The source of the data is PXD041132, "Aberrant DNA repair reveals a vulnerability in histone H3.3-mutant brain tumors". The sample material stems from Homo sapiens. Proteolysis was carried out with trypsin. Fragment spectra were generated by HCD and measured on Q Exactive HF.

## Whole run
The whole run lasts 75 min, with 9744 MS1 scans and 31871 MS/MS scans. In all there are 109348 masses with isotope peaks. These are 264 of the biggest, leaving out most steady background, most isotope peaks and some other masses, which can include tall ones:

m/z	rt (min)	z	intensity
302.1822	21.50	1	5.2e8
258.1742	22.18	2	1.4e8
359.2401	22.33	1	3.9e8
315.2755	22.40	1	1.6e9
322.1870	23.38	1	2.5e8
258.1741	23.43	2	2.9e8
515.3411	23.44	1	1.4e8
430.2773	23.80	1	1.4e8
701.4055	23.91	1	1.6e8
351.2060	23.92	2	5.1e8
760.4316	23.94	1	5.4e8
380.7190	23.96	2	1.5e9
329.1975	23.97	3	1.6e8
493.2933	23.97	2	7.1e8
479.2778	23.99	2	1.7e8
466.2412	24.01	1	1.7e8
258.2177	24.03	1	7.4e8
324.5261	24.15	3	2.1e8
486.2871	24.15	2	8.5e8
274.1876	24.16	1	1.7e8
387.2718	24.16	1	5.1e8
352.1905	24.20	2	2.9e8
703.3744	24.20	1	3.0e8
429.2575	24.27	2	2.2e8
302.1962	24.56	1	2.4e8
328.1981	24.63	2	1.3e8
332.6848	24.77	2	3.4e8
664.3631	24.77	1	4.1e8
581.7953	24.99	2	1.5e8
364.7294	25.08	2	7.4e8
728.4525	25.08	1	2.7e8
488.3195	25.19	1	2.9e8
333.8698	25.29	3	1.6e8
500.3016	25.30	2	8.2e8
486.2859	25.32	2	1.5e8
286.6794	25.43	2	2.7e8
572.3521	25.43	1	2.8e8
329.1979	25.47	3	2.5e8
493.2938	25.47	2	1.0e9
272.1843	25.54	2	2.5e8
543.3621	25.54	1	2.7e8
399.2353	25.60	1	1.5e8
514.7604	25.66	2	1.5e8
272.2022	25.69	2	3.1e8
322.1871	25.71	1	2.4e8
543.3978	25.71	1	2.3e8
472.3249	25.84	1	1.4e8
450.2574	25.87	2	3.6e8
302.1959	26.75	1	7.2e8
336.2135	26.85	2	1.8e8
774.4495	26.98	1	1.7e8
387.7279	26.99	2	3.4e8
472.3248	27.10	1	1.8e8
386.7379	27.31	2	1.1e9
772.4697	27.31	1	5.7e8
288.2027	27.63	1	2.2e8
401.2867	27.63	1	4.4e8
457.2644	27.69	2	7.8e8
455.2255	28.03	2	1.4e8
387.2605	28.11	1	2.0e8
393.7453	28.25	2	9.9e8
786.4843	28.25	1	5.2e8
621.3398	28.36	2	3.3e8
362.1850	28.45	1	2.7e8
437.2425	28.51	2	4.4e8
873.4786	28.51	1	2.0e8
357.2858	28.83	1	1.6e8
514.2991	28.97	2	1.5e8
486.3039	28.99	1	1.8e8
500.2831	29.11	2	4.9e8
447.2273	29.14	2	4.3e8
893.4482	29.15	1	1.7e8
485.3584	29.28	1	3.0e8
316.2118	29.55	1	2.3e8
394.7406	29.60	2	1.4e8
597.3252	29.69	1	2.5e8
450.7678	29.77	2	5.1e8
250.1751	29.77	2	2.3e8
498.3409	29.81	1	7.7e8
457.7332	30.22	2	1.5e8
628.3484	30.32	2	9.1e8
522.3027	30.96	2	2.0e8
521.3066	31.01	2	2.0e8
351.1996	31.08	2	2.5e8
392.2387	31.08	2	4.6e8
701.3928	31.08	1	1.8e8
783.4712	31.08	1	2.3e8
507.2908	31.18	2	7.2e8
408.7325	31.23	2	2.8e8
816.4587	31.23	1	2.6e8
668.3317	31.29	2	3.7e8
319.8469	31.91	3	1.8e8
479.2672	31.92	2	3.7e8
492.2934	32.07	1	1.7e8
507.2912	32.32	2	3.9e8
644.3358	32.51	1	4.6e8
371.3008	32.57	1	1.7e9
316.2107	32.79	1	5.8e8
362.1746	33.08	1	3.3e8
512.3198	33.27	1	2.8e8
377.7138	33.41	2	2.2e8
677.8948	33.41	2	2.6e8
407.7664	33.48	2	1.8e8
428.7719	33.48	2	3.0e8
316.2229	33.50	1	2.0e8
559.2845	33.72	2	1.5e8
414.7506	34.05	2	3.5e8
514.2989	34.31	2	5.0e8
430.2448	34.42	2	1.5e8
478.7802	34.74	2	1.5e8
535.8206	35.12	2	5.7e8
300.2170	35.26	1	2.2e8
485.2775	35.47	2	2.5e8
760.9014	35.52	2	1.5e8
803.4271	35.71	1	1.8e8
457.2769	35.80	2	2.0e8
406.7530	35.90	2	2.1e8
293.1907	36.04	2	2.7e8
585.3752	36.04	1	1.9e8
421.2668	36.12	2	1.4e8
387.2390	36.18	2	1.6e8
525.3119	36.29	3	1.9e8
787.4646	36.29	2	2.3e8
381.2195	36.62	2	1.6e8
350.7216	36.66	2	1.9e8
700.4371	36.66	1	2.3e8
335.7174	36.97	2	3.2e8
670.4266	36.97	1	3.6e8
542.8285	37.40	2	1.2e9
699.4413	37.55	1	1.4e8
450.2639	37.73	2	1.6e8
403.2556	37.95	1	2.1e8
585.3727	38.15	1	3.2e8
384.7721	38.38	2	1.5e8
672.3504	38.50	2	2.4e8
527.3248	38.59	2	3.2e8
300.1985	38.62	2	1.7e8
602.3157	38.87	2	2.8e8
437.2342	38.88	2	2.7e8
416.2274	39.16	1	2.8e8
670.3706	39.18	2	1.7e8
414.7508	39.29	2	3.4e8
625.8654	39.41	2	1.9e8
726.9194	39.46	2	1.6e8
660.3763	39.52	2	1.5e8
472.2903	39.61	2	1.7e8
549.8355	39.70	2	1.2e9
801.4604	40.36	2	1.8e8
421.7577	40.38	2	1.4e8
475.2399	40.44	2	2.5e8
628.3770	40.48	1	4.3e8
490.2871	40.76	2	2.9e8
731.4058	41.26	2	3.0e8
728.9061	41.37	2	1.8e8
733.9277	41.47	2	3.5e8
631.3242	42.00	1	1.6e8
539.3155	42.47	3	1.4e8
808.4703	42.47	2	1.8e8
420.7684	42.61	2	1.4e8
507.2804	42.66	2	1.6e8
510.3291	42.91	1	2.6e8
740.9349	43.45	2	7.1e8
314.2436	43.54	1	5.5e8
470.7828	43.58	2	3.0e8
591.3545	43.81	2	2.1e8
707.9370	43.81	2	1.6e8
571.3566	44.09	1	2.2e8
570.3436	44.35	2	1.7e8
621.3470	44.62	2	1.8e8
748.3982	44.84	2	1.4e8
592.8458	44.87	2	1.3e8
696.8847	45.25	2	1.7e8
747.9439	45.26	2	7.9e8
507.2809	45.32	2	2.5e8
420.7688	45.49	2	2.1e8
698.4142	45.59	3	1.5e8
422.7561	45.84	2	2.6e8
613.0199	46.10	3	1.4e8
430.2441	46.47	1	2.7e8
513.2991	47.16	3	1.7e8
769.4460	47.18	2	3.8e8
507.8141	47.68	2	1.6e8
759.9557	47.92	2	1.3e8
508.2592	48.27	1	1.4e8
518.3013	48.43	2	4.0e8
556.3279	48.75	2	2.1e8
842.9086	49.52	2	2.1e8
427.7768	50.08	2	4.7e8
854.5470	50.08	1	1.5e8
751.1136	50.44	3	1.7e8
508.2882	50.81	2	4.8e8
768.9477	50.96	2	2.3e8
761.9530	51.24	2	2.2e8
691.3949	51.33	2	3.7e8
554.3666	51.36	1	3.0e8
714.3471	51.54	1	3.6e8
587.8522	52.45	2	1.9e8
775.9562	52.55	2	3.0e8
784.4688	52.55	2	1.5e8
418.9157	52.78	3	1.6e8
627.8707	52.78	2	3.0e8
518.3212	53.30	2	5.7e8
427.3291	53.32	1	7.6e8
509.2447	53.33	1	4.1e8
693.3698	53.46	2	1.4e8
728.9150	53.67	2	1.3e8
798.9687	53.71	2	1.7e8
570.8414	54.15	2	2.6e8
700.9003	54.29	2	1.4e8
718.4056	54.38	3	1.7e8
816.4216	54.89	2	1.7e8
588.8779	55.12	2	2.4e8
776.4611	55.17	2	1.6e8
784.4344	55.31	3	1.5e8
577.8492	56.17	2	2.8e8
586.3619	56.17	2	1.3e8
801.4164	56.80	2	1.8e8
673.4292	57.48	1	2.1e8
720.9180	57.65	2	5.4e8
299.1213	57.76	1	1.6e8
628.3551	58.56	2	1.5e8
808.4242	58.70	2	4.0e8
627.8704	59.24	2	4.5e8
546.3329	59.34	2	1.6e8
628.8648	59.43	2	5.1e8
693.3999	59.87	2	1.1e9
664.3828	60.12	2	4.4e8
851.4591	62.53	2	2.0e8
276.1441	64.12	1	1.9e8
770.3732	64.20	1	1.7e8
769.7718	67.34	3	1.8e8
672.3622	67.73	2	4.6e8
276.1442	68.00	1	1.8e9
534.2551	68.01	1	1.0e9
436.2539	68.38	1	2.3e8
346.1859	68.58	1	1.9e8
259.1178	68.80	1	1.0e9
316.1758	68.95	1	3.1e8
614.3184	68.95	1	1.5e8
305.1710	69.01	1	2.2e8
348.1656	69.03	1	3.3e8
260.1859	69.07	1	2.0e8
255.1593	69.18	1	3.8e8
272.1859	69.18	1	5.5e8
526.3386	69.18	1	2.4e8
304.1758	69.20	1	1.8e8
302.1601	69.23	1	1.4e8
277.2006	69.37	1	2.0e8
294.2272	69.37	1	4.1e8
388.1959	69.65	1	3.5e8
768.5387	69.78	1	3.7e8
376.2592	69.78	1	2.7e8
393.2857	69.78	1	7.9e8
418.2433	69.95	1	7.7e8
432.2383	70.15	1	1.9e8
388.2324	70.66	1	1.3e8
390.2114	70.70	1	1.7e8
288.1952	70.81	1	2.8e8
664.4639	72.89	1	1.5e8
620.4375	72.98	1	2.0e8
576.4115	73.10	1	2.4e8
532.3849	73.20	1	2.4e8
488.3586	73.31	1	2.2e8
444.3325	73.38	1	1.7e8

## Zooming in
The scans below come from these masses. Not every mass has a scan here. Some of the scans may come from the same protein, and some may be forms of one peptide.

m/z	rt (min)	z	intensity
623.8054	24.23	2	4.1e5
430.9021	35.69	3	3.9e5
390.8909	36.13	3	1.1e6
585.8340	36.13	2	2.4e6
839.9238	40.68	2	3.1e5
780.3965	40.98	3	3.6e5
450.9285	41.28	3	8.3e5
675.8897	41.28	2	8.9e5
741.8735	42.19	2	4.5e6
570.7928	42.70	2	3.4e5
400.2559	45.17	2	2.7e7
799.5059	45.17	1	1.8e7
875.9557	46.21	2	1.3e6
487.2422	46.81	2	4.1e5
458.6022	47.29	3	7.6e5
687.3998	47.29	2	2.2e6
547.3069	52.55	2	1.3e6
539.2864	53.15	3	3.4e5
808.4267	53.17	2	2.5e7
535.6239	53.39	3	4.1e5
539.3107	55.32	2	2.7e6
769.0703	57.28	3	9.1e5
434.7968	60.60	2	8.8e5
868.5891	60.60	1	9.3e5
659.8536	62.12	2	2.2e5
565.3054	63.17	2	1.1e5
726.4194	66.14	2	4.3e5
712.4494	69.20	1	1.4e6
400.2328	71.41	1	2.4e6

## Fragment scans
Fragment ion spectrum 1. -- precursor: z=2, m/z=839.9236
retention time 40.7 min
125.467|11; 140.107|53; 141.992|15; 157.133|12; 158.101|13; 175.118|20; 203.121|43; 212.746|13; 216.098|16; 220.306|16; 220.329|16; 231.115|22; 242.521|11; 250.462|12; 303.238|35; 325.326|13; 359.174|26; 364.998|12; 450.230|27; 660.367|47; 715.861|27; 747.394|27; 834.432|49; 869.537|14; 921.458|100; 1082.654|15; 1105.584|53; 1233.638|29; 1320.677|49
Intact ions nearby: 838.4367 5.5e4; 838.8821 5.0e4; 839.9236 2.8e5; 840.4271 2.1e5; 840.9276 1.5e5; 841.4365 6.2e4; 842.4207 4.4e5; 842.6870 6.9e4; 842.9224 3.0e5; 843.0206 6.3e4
ID: MVQSQK[+56.0262]SSSPLSSTR
P(correct): 90%
From: Endonuclease domain-containing 1 protein (ENDOD1, O94919)
Marked peaks: 175.118 y1, 203.121 a2, 216.098 internal QS, 231.115 b2, 359.174 b3, 450.230 y4, 660.367 y6, 715.861 y13-H2O 2+, 747.394 y7, 834.432 y8, 921.458 y9, 1105.584 y10, 1233.638 y11, 1320.677 y12

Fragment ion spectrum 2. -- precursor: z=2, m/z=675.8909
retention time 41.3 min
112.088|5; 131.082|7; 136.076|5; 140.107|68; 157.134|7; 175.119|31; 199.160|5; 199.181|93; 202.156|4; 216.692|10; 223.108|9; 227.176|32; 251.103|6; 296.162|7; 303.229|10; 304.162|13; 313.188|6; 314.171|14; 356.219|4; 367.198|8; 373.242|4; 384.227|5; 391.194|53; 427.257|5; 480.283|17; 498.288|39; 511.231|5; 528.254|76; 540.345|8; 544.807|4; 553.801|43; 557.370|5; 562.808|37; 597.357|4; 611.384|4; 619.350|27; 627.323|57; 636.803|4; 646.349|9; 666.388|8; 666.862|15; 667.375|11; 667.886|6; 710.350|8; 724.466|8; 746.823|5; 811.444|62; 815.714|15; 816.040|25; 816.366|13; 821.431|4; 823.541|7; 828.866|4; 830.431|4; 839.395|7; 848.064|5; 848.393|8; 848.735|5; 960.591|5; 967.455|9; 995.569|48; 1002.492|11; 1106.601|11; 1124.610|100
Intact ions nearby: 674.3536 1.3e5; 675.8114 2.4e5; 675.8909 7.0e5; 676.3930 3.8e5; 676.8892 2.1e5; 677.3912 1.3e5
ID: LIEK[+56.0262]K[+56.0262]VHSER
P(correct): 90%
From: Serine/threonine-protein kinase VRK2 (VRK2, Q86Y07)
Marked peaks: 112.088 imm. R-NH3, 175.119 y1, 199.181 a2, 227.176 b2, 296.162 internal EK[+56.0262]-H2O, 304.162 y2, 314.171 internal EK[+56.0262], 356.219 b3, 391.194 y3, 427.257 internal IEK[+56.0262], 498.288 y7 2+, 511.231 y4-NH3, 528.254 y4, 540.345 b4, 553.801 y8-H2O 2+, 562.808 y8 2+, 619.350 y9 2+, 627.323 y5, 667.375 precursor-NH3 2+, 724.466 b5, 811.444 y6, 960.591 b7, 995.569 y7, 1106.601 y8-H2O, 1124.610 y8

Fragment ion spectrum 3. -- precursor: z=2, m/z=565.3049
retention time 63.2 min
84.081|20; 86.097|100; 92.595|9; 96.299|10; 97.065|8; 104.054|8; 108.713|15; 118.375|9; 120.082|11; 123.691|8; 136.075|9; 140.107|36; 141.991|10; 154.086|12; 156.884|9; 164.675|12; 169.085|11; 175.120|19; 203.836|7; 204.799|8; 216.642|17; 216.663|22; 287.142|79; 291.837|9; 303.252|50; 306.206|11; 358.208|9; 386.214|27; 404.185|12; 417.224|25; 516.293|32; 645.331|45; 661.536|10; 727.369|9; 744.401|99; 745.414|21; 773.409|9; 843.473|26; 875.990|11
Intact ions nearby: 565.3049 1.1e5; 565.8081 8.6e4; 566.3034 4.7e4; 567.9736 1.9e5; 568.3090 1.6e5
ID: [+42.0106]-MLVVEVANGR
P(correct): 99%
From: tRNA-splicing endonuclease subunit Sen34 (TSEN34, Q9BSV6)
Marked peaks: 86.097 imm. L/I, 104.054 imm. M, 175.120 y1, 287.142 b2, 386.214 b3, 417.224 y4, 516.293 y5, 645.331 y6, 727.369 y7-NH3, 744.401 y7, 843.473 y8

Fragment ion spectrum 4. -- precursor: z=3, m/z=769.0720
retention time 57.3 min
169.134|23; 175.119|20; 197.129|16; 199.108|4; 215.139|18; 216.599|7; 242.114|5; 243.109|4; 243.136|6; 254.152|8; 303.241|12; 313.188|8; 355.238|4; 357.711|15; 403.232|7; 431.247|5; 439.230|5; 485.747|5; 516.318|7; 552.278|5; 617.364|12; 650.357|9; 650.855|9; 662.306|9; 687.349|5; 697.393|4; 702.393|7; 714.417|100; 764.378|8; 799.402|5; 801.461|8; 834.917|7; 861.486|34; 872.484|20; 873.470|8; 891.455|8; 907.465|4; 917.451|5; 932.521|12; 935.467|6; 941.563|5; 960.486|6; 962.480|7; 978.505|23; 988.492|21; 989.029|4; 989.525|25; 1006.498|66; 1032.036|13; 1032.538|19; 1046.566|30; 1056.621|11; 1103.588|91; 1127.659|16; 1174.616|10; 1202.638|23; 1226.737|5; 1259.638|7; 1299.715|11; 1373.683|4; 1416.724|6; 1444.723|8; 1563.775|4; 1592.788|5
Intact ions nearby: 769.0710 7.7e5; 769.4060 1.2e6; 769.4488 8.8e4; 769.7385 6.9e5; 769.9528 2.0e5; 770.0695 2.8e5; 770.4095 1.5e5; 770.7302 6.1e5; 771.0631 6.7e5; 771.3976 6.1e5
ID: ELSFGRGSTAPVGGGAFPTIVER
P(correct): 99%
From: Protein disulfide-isomerase A6 (PDIA6, Q15084)
Marked peaks: 169.134 internal PV-CO, 175.119 y1, 197.129 internal PV, 199.108 internal PT, 215.139 a2, 243.109 internal GGGA, 243.136 b2, 254.152 internal PVG, 357.711 y6 2+, 403.232 y3, 431.247 y7 2+, 439.230 internal PVGGGA, 516.318 y4, 552.278 b11 2+, 617.364 y5, 650.357 y13 2+, 650.855 y13 2+ M+1, 687.349 b15 2+, 697.393 y6-NH3, 714.417 y6, 861.486 y7, 907.465 a9, 917.451 b9-H2O, 932.521 y8, 935.467 b9, 978.505 a10, 988.492 b10-H2O, 1006.498 b10, 1032.036 y21 2+, 1032.538 y21 2+ M+1, 1046.566 y10, 1103.588 y11, 1259.638 b13, 1299.715 y13, 1373.683 b15, 1416.724 a16, 1444.723 b16

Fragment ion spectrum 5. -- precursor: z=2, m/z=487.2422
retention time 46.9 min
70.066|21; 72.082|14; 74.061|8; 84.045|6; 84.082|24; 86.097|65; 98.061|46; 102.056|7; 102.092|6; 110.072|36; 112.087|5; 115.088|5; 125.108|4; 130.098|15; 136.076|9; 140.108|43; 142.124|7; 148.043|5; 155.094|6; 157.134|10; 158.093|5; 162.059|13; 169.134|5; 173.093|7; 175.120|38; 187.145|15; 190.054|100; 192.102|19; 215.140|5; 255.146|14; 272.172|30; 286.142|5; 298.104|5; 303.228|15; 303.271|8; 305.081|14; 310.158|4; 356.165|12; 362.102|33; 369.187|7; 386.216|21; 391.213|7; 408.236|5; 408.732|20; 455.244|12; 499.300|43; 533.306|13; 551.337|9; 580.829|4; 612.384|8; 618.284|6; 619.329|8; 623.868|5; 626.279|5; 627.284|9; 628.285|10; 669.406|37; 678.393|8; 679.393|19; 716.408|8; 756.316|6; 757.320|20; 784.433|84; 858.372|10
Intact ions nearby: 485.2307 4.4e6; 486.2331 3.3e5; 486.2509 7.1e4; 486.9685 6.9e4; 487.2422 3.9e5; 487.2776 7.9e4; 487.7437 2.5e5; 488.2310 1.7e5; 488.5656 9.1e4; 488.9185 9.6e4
ID: [+42.0106]-M[+15.9949]DGLLNPR
P(correct): 99%
From: Queuosine 5'-phosphate N-glycosylase/hydrolase (QNG1, Q5T6V5)
Marked peaks: 70.066 imm. P, 86.097 imm. L/I, 112.087 imm. R-NH3, 158.093 y1-NH3, 162.059 a1, 175.120 y1, 190.054 b1, 255.146 y2-NH3, 272.172 y2, 286.142 internal DGL, 298.104 b3-CH4SO, 305.081 b2, 362.102 b3, 369.187 y3-NH3, 386.216 y3, 455.244 precursor-CH4SO 2+, 499.300 y4, 612.384 y5, 669.406 y6, 784.433 y7

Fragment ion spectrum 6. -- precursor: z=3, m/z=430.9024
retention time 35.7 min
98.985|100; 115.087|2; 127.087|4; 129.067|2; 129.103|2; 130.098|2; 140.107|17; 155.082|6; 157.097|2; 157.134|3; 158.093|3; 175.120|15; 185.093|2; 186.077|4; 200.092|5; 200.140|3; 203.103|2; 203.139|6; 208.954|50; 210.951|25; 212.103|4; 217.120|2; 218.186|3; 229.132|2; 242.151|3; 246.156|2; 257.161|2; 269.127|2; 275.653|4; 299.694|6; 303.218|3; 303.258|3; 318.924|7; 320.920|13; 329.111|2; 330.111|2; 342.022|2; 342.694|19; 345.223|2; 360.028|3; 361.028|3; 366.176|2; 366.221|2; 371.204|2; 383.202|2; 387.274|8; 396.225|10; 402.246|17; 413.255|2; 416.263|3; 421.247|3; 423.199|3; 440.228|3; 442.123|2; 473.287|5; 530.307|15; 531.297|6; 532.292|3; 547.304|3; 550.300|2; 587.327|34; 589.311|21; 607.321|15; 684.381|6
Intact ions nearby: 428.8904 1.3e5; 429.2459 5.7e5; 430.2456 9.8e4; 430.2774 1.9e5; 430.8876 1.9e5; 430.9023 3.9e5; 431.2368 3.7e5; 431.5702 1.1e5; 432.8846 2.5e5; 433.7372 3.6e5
ID: [+56.0262]-KGPGPGGPGGAGVAR
P(correct): 40%
Other candidates: K[+56.0262]GPGPGGPGGAGVAR (prob. 40%)
From: Neurogranin (NRGN, Q92686)
Marked peaks (first sequence): 157.134 a1, 158.093 y1-NH3, 175.120 y1, 212.103 internal GPG, 229.132 y2-NH3, 242.151 b2, 246.156 y2, 269.127 internal GPGG, 275.653 b6 2+, 342.694 y8 2+, 345.223 y3, 366.176 internal PGPGG, 371.204 y9 2+, 396.225 b4, 402.246 y4, 423.199 internal PGGPGG, 473.287 y5, 530.307 y6, 532.292 b6-H2O, 550.300 b6, 587.327 y7, 589.311 b7-H2O, 607.321 b7, 684.381 y8

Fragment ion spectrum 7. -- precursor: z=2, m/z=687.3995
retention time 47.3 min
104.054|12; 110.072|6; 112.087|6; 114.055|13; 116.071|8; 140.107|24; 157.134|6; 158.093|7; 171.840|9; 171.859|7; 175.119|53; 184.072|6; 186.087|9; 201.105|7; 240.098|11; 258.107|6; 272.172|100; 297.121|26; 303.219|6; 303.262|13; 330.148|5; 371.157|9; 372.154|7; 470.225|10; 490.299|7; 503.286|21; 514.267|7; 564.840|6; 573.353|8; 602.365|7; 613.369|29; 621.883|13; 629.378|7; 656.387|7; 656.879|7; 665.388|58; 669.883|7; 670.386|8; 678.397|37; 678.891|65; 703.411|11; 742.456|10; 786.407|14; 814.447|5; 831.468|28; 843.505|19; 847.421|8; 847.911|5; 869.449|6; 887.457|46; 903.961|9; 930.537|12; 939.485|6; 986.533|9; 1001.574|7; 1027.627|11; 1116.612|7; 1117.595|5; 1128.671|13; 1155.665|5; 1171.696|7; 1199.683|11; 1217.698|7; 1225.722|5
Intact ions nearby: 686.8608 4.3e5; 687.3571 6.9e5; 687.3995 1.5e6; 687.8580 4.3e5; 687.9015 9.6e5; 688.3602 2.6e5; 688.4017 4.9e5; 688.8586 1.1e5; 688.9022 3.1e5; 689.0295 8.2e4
ID: MPTK[+56.0262]TLRITTR
P(correct): 90%
From: Small ribosomal subunit protein uS10 (RPS20, P60866)
Marked peaks: 104.054 imm. M, 112.087 imm. R-NH3, 158.093 y1-NH3, 175.119 y1, 201.105 a2, 330.148 b3, 490.299 y4, 514.267 b4, 564.840 y9-NH3 2+, 573.353 y9 2+, 613.369 y10-NH3 2+, 621.883 y10 2+, 629.378 y5-NH3, 678.397 precursor-H2O 2+, 678.891 precursor-NH3 2+, 742.456 y6-NH3, 843.505 y7-NH3, 1027.627 y8-NH3, 1128.671 y9-NH3, 1199.683 b10, 1225.722 y10-NH3

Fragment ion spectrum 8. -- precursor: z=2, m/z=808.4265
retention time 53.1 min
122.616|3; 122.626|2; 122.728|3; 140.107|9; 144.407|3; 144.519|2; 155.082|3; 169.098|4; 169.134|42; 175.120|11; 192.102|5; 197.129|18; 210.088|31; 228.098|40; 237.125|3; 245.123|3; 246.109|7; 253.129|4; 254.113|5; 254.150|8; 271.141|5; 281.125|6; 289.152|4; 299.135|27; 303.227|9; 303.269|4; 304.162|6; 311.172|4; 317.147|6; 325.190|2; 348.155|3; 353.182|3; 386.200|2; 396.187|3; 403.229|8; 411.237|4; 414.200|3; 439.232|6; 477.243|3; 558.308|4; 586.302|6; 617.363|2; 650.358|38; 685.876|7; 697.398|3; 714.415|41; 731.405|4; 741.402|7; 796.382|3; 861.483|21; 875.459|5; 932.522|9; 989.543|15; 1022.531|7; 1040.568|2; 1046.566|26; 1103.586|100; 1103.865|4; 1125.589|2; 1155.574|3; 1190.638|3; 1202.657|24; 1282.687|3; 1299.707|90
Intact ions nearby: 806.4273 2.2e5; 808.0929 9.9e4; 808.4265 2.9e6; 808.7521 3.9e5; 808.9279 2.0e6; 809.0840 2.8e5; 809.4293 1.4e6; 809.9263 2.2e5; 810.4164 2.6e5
Against scan 4, the neutral mass is about 689.36 Da lighter. The peaks in common include that scan's y5, y6, y7, y8, y10, y11, y13 and y13 2+. Moved by the same mass: that scan's b9 to 246.109 (b3 here), b10 to 317.147 (b4 here).
ID: GSTAPVGGGAFPTIVER
P(correct): 99%
From: Protein disulfide-isomerase A6 (PDIA6, Q15084)
Marked peaks: 169.098 internal AP, 169.134 internal PV-CO, 175.120 y1, 197.129 internal PV, 228.098 b3-H2O, 246.109 b3, 254.150 internal PVG, 271.141 internal VGGG, 289.152 a4, 299.135 b4-H2O, 304.162 y2, 311.172 internal PVGG, 317.147 b4, 325.190 internal APVG, 386.200 y3-NH3, 396.187 b5-H2O, 403.229 y3, 414.200 b5, 439.232 internal PVGGGA, 617.363 y5, 650.358 y13 2+, 685.876 y14 2+, 714.415 y6, 861.483 y7, 932.522 y8, 989.543 y9, 1046.566 y10, 1103.586 y11, 1202.657 y12, 1282.687 y13-NH3, 1299.707 y13

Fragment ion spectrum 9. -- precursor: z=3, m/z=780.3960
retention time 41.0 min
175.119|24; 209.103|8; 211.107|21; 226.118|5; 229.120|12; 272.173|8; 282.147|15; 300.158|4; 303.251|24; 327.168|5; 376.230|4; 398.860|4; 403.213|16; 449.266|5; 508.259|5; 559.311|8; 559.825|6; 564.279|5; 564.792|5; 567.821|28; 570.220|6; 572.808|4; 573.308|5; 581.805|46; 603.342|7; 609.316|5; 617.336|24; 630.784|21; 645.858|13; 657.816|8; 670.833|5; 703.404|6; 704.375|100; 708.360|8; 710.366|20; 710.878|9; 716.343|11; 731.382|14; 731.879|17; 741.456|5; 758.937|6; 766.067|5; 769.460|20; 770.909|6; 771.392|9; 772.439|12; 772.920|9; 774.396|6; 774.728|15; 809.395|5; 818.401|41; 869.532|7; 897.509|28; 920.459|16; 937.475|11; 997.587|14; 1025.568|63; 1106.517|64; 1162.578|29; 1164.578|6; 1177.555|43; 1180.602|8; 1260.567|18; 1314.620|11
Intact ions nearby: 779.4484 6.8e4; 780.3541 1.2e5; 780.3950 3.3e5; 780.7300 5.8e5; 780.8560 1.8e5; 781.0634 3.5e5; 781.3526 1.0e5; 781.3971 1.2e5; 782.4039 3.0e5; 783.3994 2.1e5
ID: VREK[+56.0262]TVQQHAGETDPVTTMR
P(correct): 85%
From: Hydroxyacylglutathione hydrolase, mitochondrial (HAGH, Q16775)
Marked peaks: 175.119 y1, 209.103 internal HA, 376.230 b6-H2O 2+, 449.266 b7 2+, 508.259 y4, 572.808 b9-H2O 2+, 573.308 b9-NH3 2+, 617.336 b10 2+, 645.858 b11 2+, 657.816 y12 2+, 704.375 y6, 710.366 b12 2+, 769.460 b6, 774.396 precursor-H2O 3+, 774.728 precursor-NH3 3+, 809.395 b14-H2O 2+, 818.401 b14 2+, 897.509 b7, 920.459 y8, 997.587 a8, 1025.568 b8, 1106.517 y10, 1177.555 y11, 1314.620 y12

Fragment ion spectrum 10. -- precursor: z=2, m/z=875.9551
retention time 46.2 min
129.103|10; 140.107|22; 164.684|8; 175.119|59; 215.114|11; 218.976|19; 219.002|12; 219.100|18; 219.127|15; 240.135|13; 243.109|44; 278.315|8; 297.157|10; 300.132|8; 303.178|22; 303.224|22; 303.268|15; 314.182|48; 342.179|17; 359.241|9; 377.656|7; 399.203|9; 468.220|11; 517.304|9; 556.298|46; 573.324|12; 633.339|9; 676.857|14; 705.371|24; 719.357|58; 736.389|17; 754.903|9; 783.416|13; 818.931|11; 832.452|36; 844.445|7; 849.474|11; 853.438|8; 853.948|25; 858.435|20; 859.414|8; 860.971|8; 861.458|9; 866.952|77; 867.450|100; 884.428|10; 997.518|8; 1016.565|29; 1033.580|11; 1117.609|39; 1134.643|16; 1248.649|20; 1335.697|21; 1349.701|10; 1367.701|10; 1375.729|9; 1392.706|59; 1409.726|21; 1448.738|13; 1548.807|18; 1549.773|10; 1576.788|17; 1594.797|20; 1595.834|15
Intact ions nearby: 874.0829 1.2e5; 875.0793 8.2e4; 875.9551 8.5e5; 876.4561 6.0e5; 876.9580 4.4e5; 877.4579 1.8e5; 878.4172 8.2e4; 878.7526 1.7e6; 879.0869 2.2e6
ID: GGAGVGSMTK[+56.0262]IYGGRQR
P(correct): 90%
From: Small ribosomal subunit protein eS19 (RPS19, P39019)
Marked peaks: 175.119 y1, 215.114 a4, 243.109 b4, 303.178 y2, 314.182 a5, 342.179 b5, 399.203 b6, 468.220 b7-H2O, 517.304 y8 2+, 556.298 y5-NH3, 573.324 y5, 633.339 y10 2+, 676.857 y11 2+, 705.371 y12 2+, 719.357 y6-NH3, 736.389 y6, 754.903 y13 2+, 783.416 y14 2+, 818.931 y15 2+, 832.452 y7-NH3, 849.474 y7, 866.952 precursor-H2O 2+, 867.450 precursor-NH3 2+, 884.428 b10-H2O, 997.518 b11-H2O, 1016.565 y8-NH3, 1033.580 y8, 1117.609 y9-NH3, 1134.643 y9, 1248.649 y10-NH3, 1335.697 y11-NH3, 1392.706 y12-NH3, 1409.726 y12, 1448.738 b15, 1548.807 y14-NH3, 1576.788 b16

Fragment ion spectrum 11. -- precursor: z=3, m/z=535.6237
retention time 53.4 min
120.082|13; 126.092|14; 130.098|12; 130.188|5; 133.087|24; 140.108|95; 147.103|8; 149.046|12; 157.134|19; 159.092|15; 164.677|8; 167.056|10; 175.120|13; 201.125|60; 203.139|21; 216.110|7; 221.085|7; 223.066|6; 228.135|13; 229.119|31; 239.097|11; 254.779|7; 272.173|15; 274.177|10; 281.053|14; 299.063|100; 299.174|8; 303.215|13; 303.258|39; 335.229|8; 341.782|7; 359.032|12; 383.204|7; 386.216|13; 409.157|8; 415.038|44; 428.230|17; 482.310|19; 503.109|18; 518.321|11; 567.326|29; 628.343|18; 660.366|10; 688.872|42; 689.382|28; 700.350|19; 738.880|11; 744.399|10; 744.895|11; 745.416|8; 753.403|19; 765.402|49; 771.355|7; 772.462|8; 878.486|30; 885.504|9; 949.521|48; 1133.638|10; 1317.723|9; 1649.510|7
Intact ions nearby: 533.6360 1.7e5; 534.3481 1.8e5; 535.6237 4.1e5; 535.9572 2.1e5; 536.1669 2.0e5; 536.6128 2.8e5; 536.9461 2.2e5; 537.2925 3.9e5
ID: VEGWK[+56.0262]ALHELNPR
P(correct): 90%
From: Queuosine 5'-phosphate N-glycosylase/hydrolase (QNG1, Q5T6V5)
Marked peaks: 159.092 imm. W, 175.120 y1, 201.125 a2, 229.119 b2, 272.173 y2, 383.204 y6 2+, 386.216 y3, 428.230 internal GWK[+56.0262], 567.326 y9 2+, 628.343 y5, 660.366 y10 2+, 688.872 y11 2+, 744.399 y12-H2O 2+, 744.895 y12-H2O 2+ M+1, 753.403 y12 2+, 765.402 y6, 878.486 y7, 949.521 y8, 1133.638 y9

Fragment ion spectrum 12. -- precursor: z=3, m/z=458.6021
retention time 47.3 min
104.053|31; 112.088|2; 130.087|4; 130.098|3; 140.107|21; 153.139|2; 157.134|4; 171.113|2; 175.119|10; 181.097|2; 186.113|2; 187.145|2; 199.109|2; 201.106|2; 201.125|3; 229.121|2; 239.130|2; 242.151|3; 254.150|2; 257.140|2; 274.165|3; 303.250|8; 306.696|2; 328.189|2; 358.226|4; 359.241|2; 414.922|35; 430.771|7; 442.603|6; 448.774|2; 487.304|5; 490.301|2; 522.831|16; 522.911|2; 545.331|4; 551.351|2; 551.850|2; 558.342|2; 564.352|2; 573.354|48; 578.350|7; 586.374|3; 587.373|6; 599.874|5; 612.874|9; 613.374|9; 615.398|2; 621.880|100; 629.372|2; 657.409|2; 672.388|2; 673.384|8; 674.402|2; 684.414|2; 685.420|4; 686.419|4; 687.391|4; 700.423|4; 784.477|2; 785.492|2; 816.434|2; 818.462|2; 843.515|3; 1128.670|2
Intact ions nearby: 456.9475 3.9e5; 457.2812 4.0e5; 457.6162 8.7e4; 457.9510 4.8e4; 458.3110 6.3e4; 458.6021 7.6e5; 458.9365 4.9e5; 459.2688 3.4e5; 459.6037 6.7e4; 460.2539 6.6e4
The same neutral mass as scan 7, in a different charge state and at about the same time. The peaks in common include that scan's y1, y4, y9 2+ and y10 2+.
ID: MPTK[+56.0262]TLRITTR
P(correct): 90%
From: Small ribosomal subunit protein uS10 (RPS20, P60866)
Marked peaks: 104.053 imm. M, 112.088 imm. R-NH3, 171.113 internal PT-CO, 175.119 y1, 181.097 internal PT-H2O, 199.109 internal PT, 201.106 a2, 414.922 y10 3+, 430.771 y7 2+, 490.301 y4, 522.831 y8 2+, 564.352 y9-H2O 2+, 573.354 y9 2+, 612.874 y10-H2O 2+, 613.374 y10-NH3 2+, 621.880 y10 2+, 629.372 y5-NH3, 843.515 y7-NH3, 1128.670 y9-NH3

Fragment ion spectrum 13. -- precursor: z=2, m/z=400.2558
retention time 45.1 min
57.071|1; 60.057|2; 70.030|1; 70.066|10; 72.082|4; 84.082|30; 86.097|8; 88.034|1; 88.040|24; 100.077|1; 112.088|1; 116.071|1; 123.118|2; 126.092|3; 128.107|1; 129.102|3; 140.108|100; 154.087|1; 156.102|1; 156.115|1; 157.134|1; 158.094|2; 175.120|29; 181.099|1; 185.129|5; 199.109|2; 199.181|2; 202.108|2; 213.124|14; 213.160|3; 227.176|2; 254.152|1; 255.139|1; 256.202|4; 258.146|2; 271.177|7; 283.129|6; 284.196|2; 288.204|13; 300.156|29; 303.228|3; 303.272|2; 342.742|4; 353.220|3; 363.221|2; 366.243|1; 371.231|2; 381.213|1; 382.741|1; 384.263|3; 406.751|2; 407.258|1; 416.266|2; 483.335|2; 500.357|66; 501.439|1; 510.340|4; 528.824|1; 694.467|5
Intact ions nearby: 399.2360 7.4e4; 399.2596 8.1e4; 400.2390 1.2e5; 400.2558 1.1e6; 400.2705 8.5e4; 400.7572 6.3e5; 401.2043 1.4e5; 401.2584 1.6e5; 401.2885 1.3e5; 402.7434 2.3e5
ID: [+42.0106]-LGSLVLR
P(correct): 90%
From: Mitochondrial disaggregase (CLPB, Q9H078)
Marked peaks: 72.082 imm. V, 86.097 imm. L/I, 112.088 imm. R-NH3, 128.107 a1, 156.102 b1, 158.094 y1-NH3, 175.120 y1, 185.129 a2, 213.124 b2, 213.160 internal LV, 258.146 internal GSL, 271.177 y2-NH3, 288.204 y2, 300.156 b3, 483.335 y4-NH3, 500.357 y4

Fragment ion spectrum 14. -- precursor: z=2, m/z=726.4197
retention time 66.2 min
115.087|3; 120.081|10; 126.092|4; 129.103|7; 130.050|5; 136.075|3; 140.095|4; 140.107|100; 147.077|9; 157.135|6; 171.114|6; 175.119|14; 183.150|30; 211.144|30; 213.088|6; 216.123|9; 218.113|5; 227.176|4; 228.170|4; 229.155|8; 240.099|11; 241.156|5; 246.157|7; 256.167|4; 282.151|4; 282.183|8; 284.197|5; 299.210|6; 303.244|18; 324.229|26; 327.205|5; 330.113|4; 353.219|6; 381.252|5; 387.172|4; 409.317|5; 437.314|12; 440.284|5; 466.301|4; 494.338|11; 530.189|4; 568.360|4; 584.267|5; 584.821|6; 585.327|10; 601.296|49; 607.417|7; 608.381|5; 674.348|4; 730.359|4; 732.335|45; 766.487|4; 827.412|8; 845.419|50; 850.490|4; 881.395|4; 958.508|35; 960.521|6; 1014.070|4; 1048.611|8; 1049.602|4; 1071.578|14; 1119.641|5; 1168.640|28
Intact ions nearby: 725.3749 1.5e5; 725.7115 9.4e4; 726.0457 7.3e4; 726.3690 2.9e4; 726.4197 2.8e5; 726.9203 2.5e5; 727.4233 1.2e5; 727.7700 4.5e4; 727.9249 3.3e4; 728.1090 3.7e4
ID: LGLPLLLMPEEAR
P(correct): 99%
From: tRNA-splicing endonuclease subunit Sen34 (TSEN34, Q9BSV6)
Marked peaks: 171.114 b2, 175.119 y1, 183.150 internal LP-CO, 211.144 internal LP, 227.176 internal LL, 246.157 y2, 284.197 b3, 324.229 internal LPL, 381.252 b4, 437.314 internal LPLL, 494.338 b5, 584.267 y5-NH3, 584.821 y10 2+, 601.296 y5, 607.417 b6, 732.335 y6, 827.412 y7-H2O, 845.419 y7, 958.508 y8, 1071.578 y9, 1168.640 y10

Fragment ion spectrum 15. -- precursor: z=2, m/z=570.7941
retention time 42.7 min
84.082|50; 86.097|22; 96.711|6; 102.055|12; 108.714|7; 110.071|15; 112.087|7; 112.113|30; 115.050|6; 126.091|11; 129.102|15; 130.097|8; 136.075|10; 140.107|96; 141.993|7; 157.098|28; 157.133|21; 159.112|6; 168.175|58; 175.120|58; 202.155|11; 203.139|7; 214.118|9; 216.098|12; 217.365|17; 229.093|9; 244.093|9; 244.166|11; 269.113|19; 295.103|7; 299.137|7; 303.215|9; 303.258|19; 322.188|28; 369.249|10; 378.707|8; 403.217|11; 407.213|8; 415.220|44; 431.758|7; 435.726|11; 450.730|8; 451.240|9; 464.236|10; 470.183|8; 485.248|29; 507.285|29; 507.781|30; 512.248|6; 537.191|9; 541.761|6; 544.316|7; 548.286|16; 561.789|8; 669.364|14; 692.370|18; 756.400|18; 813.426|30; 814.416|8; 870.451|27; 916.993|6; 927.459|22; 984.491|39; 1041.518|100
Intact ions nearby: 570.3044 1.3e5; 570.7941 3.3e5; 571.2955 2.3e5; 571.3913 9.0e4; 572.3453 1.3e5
ID: VGGGGGSK[+56.0262]YFR
P(correct): 90%
From: AP-1 complex-associated regulatory protein (AP1AR, Q63HQ0)
Marked peaks: 112.087 imm. R-NH3, 129.102 a2, 136.075 imm. Y, 157.098 b2, 175.120 y1, 214.118 b3, 229.093 internal GGGG, 322.188 y2, 378.707 y5 2+, 407.213 y6 2+, 435.726 y7 2+, 464.236 y8 2+, 485.248 y3, 512.248 y10-H2O 2+, 561.789 precursor-H2O 2+, 669.364 y4, 756.400 y5, 813.426 y6, 870.451 y7, 927.459 y8, 984.491 y9, 1041.518 y10

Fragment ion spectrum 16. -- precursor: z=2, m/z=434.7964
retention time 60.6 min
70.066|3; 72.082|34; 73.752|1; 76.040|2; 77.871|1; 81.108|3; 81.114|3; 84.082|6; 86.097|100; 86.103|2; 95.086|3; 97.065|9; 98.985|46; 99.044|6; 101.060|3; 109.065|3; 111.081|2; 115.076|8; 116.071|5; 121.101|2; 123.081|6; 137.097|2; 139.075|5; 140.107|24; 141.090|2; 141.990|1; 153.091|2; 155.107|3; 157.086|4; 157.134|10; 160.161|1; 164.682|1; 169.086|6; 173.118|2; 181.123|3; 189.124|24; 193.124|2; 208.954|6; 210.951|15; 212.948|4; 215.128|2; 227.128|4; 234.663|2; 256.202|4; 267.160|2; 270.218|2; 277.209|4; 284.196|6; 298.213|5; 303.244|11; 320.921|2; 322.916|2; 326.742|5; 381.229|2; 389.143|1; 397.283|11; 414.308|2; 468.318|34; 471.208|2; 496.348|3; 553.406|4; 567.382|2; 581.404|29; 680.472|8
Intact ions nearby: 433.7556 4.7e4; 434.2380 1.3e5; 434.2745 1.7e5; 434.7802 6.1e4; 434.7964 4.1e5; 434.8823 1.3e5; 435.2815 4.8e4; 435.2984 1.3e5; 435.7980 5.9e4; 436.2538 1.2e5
ID: K[+56.0262]VK[+56.0262]LVLG
P(correct): 85%
From: RNA-binding protein 12 (RBM12, Q9NTZ6)
Marked peaks: 72.082 imm. V, 76.040 y1, 86.097 imm. L/I, 157.134 a1, 189.124 y2, 256.202 a2, 270.218 internal K[+56.0262]L-CO, 284.196 b2, 298.213 internal K[+56.0262]L, 397.283 b6 2+, 468.318 b3, 496.348 internal VK[+56.0262]LV, 553.406 a4, 581.404 b4, 680.472 b5

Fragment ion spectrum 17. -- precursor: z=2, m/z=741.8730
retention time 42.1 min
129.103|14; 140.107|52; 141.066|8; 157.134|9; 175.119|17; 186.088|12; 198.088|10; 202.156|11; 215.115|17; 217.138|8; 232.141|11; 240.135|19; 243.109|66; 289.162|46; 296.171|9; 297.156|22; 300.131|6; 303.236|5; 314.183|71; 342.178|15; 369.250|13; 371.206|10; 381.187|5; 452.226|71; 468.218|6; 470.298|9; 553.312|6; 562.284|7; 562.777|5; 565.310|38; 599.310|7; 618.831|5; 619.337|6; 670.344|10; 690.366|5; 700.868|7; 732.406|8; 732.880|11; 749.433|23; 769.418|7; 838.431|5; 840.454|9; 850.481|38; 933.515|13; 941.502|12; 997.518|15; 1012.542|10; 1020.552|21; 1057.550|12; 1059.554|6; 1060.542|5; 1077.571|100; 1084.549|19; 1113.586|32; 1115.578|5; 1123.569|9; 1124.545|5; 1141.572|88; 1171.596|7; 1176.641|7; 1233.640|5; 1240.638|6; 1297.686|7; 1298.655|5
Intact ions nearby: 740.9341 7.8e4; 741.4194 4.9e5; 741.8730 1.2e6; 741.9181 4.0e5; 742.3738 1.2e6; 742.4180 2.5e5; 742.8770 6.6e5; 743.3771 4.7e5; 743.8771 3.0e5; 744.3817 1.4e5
Against scan 10, the neutral mass is about 268.16 Da lighter. Shared peaks include that scan's b4, b5 and y1. Moved by the same mass: scan 10's y12 to 1141.572 (y10 here).
ID: GGAGVGSM[+15.9949]TK[+56.0262]IYGGR
P(correct): 90%
From: Small ribosomal subunit protein eS19 (RPS19, P39019)
Marked peaks: 175.119 y1, 186.088 b3, 215.115 y2-NH3, 232.141 y2, 243.109 b4, 289.162 y3, 314.183 a5, 342.178 b5, 381.187 b6-H2O, 452.226 y4, 468.218 b7-H2O, 562.284 y10-H2O 2+, 562.777 y10-NH3 2+, 565.310 y5, 732.406 y6-NH3, 749.433 y6, 850.481 y7, 933.515 y8-CH4SO, 997.518 y8, 1020.552 y9-CH4SO, 1077.571 y10-CH4SO, 1084.549 y9, 1123.569 y10-H2O, 1124.545 y10-NH3, 1141.572 y10, 1176.641 y11-CH4SO, 1240.638 y11

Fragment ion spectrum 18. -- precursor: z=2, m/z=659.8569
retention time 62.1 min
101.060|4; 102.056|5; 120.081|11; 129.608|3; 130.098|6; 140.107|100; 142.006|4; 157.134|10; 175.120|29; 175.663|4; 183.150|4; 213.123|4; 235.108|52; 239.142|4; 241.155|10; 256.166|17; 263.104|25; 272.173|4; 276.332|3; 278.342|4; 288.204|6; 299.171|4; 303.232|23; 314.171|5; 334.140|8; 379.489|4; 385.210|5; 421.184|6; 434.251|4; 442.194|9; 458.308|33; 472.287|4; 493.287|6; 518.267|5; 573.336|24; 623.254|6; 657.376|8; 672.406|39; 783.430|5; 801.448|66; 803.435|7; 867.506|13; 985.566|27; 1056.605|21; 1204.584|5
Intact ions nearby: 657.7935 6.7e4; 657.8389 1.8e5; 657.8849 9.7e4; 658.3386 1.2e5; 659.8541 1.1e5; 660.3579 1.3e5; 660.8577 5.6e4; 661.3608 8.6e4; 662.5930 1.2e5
ID: DFAK[+56.0262]EVDGLLR
P(correct): 90%
From: DnaJ homolog subfamily C member 10 (DNAJC10, Q8IXB1)
Marked peaks: 102.056 imm. E, 120.081 imm. F, 175.120 y1, 235.108 a2, 256.166 internal AK[+56.0262], 263.104 b2, 288.204 y2, 314.171 internal K[+56.0262]E, 334.140 b3, 385.210 internal AK[+56.0262]E, 458.308 y4, 493.287 y8 2+, 518.267 b4, 573.336 y5, 672.406 y6, 783.430 y7-H2O, 801.448 y7, 985.566 y8, 1056.605 y9

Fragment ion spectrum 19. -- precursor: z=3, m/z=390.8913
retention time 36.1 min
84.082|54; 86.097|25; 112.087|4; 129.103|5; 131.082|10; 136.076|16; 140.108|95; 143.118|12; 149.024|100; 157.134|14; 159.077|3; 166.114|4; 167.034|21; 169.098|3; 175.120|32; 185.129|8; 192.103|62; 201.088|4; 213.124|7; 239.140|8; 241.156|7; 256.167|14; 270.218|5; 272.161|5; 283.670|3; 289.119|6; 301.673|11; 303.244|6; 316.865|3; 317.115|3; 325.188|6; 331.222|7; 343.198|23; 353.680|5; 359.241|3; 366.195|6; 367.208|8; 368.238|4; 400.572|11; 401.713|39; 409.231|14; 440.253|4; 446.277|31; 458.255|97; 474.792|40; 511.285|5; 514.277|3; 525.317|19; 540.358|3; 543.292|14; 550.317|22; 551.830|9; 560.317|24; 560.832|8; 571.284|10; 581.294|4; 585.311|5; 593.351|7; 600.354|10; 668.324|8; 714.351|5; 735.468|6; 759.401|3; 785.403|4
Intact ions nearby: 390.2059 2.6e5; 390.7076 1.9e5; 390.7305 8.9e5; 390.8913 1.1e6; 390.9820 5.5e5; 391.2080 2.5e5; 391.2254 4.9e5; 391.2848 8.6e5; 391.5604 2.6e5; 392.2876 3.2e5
ID: AK[+56.0262]LAEAAERR
P(correct): 90%
From: Small VCP/p97-interacting protein (SVIP, Q8NHG7)
Marked peaks: 86.097 imm. L/I, 112.087 imm. R-NH3, 166.114 y2 2+, 175.120 y1, 185.129 b3 2+, 239.140 b2-NH3, 256.167 b2, 301.673 y5 2+, 331.222 y2, 366.195 y6 2+, 401.713 y7 2+, 458.255 y8 2+, 514.277 y4-NH3, 550.317 y9 2+, 585.311 y5-NH3, 714.351 y6-NH3

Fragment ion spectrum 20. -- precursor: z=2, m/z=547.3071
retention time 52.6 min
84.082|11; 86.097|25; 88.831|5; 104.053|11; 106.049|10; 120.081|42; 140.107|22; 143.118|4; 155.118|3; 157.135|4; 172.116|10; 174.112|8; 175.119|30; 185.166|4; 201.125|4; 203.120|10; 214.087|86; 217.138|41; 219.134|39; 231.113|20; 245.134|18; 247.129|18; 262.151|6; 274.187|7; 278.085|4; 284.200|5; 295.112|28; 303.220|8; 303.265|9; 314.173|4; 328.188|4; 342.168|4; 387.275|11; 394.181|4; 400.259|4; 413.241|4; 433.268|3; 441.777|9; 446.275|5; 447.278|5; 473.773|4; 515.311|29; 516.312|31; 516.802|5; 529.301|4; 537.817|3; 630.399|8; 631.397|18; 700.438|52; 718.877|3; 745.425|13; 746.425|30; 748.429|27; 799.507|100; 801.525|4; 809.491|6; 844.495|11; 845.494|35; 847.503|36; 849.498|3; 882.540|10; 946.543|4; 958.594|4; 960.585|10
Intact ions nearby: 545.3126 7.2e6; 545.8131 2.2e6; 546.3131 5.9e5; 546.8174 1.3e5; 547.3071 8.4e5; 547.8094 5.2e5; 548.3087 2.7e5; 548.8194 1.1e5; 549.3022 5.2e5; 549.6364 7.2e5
ID: FM[+15.9949]VK[+56.0262]EIVR
P(correct): 90%
From: 45 kDa calcium-binding protein (SDF4, Q9BRK5)
Marked peaks: 86.097 imm. L/I, 104.053 imm. M, 120.081 imm. F, 175.119 y1, 231.113 b2-CH4SO, 274.187 y2, 295.112 b2, 387.275 y3, 394.181 b3, 400.259 y6 2+, 413.241 internal VK[+56.0262]E, 441.777 y7-CH4SO 2+, 473.773 y7 2+, 515.311 precursor-CH4SO 2+, 516.312 y4, 700.438 y5, 799.507 y6, 882.540 y7-CH4SO, 946.543 y7

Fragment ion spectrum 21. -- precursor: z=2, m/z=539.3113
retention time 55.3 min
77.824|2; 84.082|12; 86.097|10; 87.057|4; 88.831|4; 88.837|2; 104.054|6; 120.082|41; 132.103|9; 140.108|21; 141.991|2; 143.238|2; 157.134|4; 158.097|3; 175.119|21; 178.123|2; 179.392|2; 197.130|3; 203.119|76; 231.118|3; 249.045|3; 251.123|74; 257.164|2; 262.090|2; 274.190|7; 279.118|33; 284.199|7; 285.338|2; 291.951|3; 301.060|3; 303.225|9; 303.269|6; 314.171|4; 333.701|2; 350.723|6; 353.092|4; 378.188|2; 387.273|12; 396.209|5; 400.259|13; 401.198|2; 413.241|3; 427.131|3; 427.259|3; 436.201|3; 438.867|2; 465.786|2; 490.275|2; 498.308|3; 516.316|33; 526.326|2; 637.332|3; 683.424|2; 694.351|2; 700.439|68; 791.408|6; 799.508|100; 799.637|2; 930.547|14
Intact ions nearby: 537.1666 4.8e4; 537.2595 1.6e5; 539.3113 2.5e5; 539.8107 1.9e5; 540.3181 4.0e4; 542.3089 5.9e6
Against scan 20, this peptide measures about 15.99 Da lighter. The peaks in common include that scan's y1, y2, y3, y4, y5, y6 and y6 2+. Moved by the same mass: scan 20's b2 to 279.118, b3 to 378.188, y7 to 930.547.
ID: FMVK[+56.0262]EIVR
P(correct): 90%
From: 45 kDa calcium-binding protein (SDF4, Q9BRK5)
Marked peaks: 86.097 imm. L/I, 104.054 imm. M, 120.082 imm. F, 175.119 y1, 231.118 internal MV, 251.123 a2, 257.164 y2-NH3, 274.190 y2, 279.118 b2, 284.199 internal VK[+56.0262], 314.171 internal K[+56.0262]E, 350.723 y5 2+, 378.188 b3, 387.273 y3, 400.259 y6 2+, 413.241 internal VK[+56.0262]E, 427.259 internal K[+56.0262]EI, 498.308 y4-H2O, 516.316 y4, 526.326 internal VK[+56.0262]EI, 700.439 y5, 799.508 y6, 930.547 y7

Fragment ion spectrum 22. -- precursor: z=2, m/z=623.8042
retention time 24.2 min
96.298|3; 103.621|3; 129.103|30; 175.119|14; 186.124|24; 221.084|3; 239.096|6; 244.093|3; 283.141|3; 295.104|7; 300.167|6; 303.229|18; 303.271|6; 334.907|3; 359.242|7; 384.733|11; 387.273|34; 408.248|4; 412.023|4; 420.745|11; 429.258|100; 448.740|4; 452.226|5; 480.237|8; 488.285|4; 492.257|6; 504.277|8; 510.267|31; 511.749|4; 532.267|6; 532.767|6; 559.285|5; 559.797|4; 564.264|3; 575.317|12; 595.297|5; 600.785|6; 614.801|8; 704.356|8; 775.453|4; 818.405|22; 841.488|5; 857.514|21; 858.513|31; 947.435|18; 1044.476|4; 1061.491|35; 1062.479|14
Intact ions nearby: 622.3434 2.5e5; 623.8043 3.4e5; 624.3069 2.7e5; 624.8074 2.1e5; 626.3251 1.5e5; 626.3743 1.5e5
ID: GKNENESEK[+56.0262]R
P(correct): 90%
From: Eukaryotic translation initiation factor 1A, Y-chromosomal (EIF1AY, O14602) (or a close relative)
Marked peaks: 175.119 y1, 186.124 b2, 283.141 b3-NH3, 300.167 b3, 359.242 y2, 488.285 y3, 575.317 y4, 595.297 y9 2+, 614.801 precursor-H2O 2+, 704.356 y5, 818.405 y6, 1061.491 y8

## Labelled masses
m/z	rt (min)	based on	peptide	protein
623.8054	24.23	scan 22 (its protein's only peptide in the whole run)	GKNENESEK[+56.0262]R	EIF1AY (or a close relative) (rests on one peptide)
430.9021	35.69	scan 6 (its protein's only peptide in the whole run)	[+56.0262]-KGPGPGGPGGAGVAR (site uncertain)	NRGN (rests on one peptide)
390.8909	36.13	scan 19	AK[+56.0262]LAEAAERR	SVIP
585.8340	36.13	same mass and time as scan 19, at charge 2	AK[+56.0262]LAEAAERR	SVIP
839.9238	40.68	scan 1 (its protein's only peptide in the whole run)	MVQSQK[+56.0262]SSSPLSSTR	ENDOD1 (rests on one peptide)
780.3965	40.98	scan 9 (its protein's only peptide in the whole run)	VREK[+56.0262]TVQQHAGETDPVTTMR	HAGH (rests on one peptide)
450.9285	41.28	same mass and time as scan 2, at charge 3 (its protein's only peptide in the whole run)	LIEK[+56.0262]K[+56.0262]VHSER	VRK2 (rests on one peptide)
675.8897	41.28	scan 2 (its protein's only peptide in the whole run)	LIEK[+56.0262]K[+56.0262]VHSER	VRK2 (rests on one peptide)
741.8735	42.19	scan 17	GGAGVGSM[+15.9949]TK[+56.0262]IYGGR	RPS19
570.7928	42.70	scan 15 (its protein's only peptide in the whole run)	VGGGGGSK[+56.0262]YFR	AP1AR (rests on one peptide)
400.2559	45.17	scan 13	[+42.0106]-LGSLVLR	CLPB
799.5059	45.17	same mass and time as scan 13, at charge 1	[+42.0106]-LGSLVLR	CLPB
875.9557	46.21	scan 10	GGAGVGSMTK[+56.0262]IYGGRQR	RPS19
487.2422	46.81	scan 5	[+42.0106]-M[+15.9949]DGLLNPR	QNG1
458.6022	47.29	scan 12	MPTK[+56.0262]TLRITTR	RPS20
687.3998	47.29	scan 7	MPTK[+56.0262]TLRITTR	RPS20
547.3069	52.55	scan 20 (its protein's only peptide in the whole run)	FM[+15.9949]VK[+56.0262]EIVR	SDF4 (rests on one peptide)
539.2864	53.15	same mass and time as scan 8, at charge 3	GSTAPVGGGAFPTIVER	PDIA6
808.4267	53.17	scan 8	GSTAPVGGGAFPTIVER	PDIA6
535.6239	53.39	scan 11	VEGWK[+56.0262]ALHELNPR	QNG1
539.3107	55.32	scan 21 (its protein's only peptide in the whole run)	FMVK[+56.0262]EIVR	SDF4 (rests on one peptide)
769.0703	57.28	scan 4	ELSFGRGSTAPVGGGAFPTIVER	PDIA6
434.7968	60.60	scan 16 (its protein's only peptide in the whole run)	K[+56.0262]VK[+56.0262]LVLG	RBM12 (rests on one peptide)
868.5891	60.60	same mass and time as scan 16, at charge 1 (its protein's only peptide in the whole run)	K[+56.0262]VK[+56.0262]LVLG	RBM12 (rests on one peptide)
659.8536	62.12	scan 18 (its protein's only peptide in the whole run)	DFAK[+56.0262]EVDGLLR	DNAJC10 (rests on one peptide)
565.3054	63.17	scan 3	[+42.0106]-MLVVEVANGR	TSEN34
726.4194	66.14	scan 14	LGLPLLLMPEEAR	TSEN34
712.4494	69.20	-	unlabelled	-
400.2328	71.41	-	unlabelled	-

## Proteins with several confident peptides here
- Scans 3 and 14: 2 peptides of tRNA-splicing endonuclease subunit Sen34 (TSEN34, Q9BSV6). These scans cover residues 1-10 and 46-58 of its 310 residues.
- Scans 4 and 8: 2 peptides of Protein disulfide-isomerase A6 (PDIA6, Q15084). These scans cover residues 387-409 of its 440 residues.
- Scans 5 and 11: 2 peptides of Queuosine 5'-phosphate N-glycosylase/hydrolase (QNG1, Q5T6V5). These scans cover residues 1-8 and 46-58 of its 341 residues.
- Scans 10 and 17: 2 peptides of Small ribosomal subunit protein eS19 (RPS19, P39019). These scans cover residues 68-84 of its 145 residues.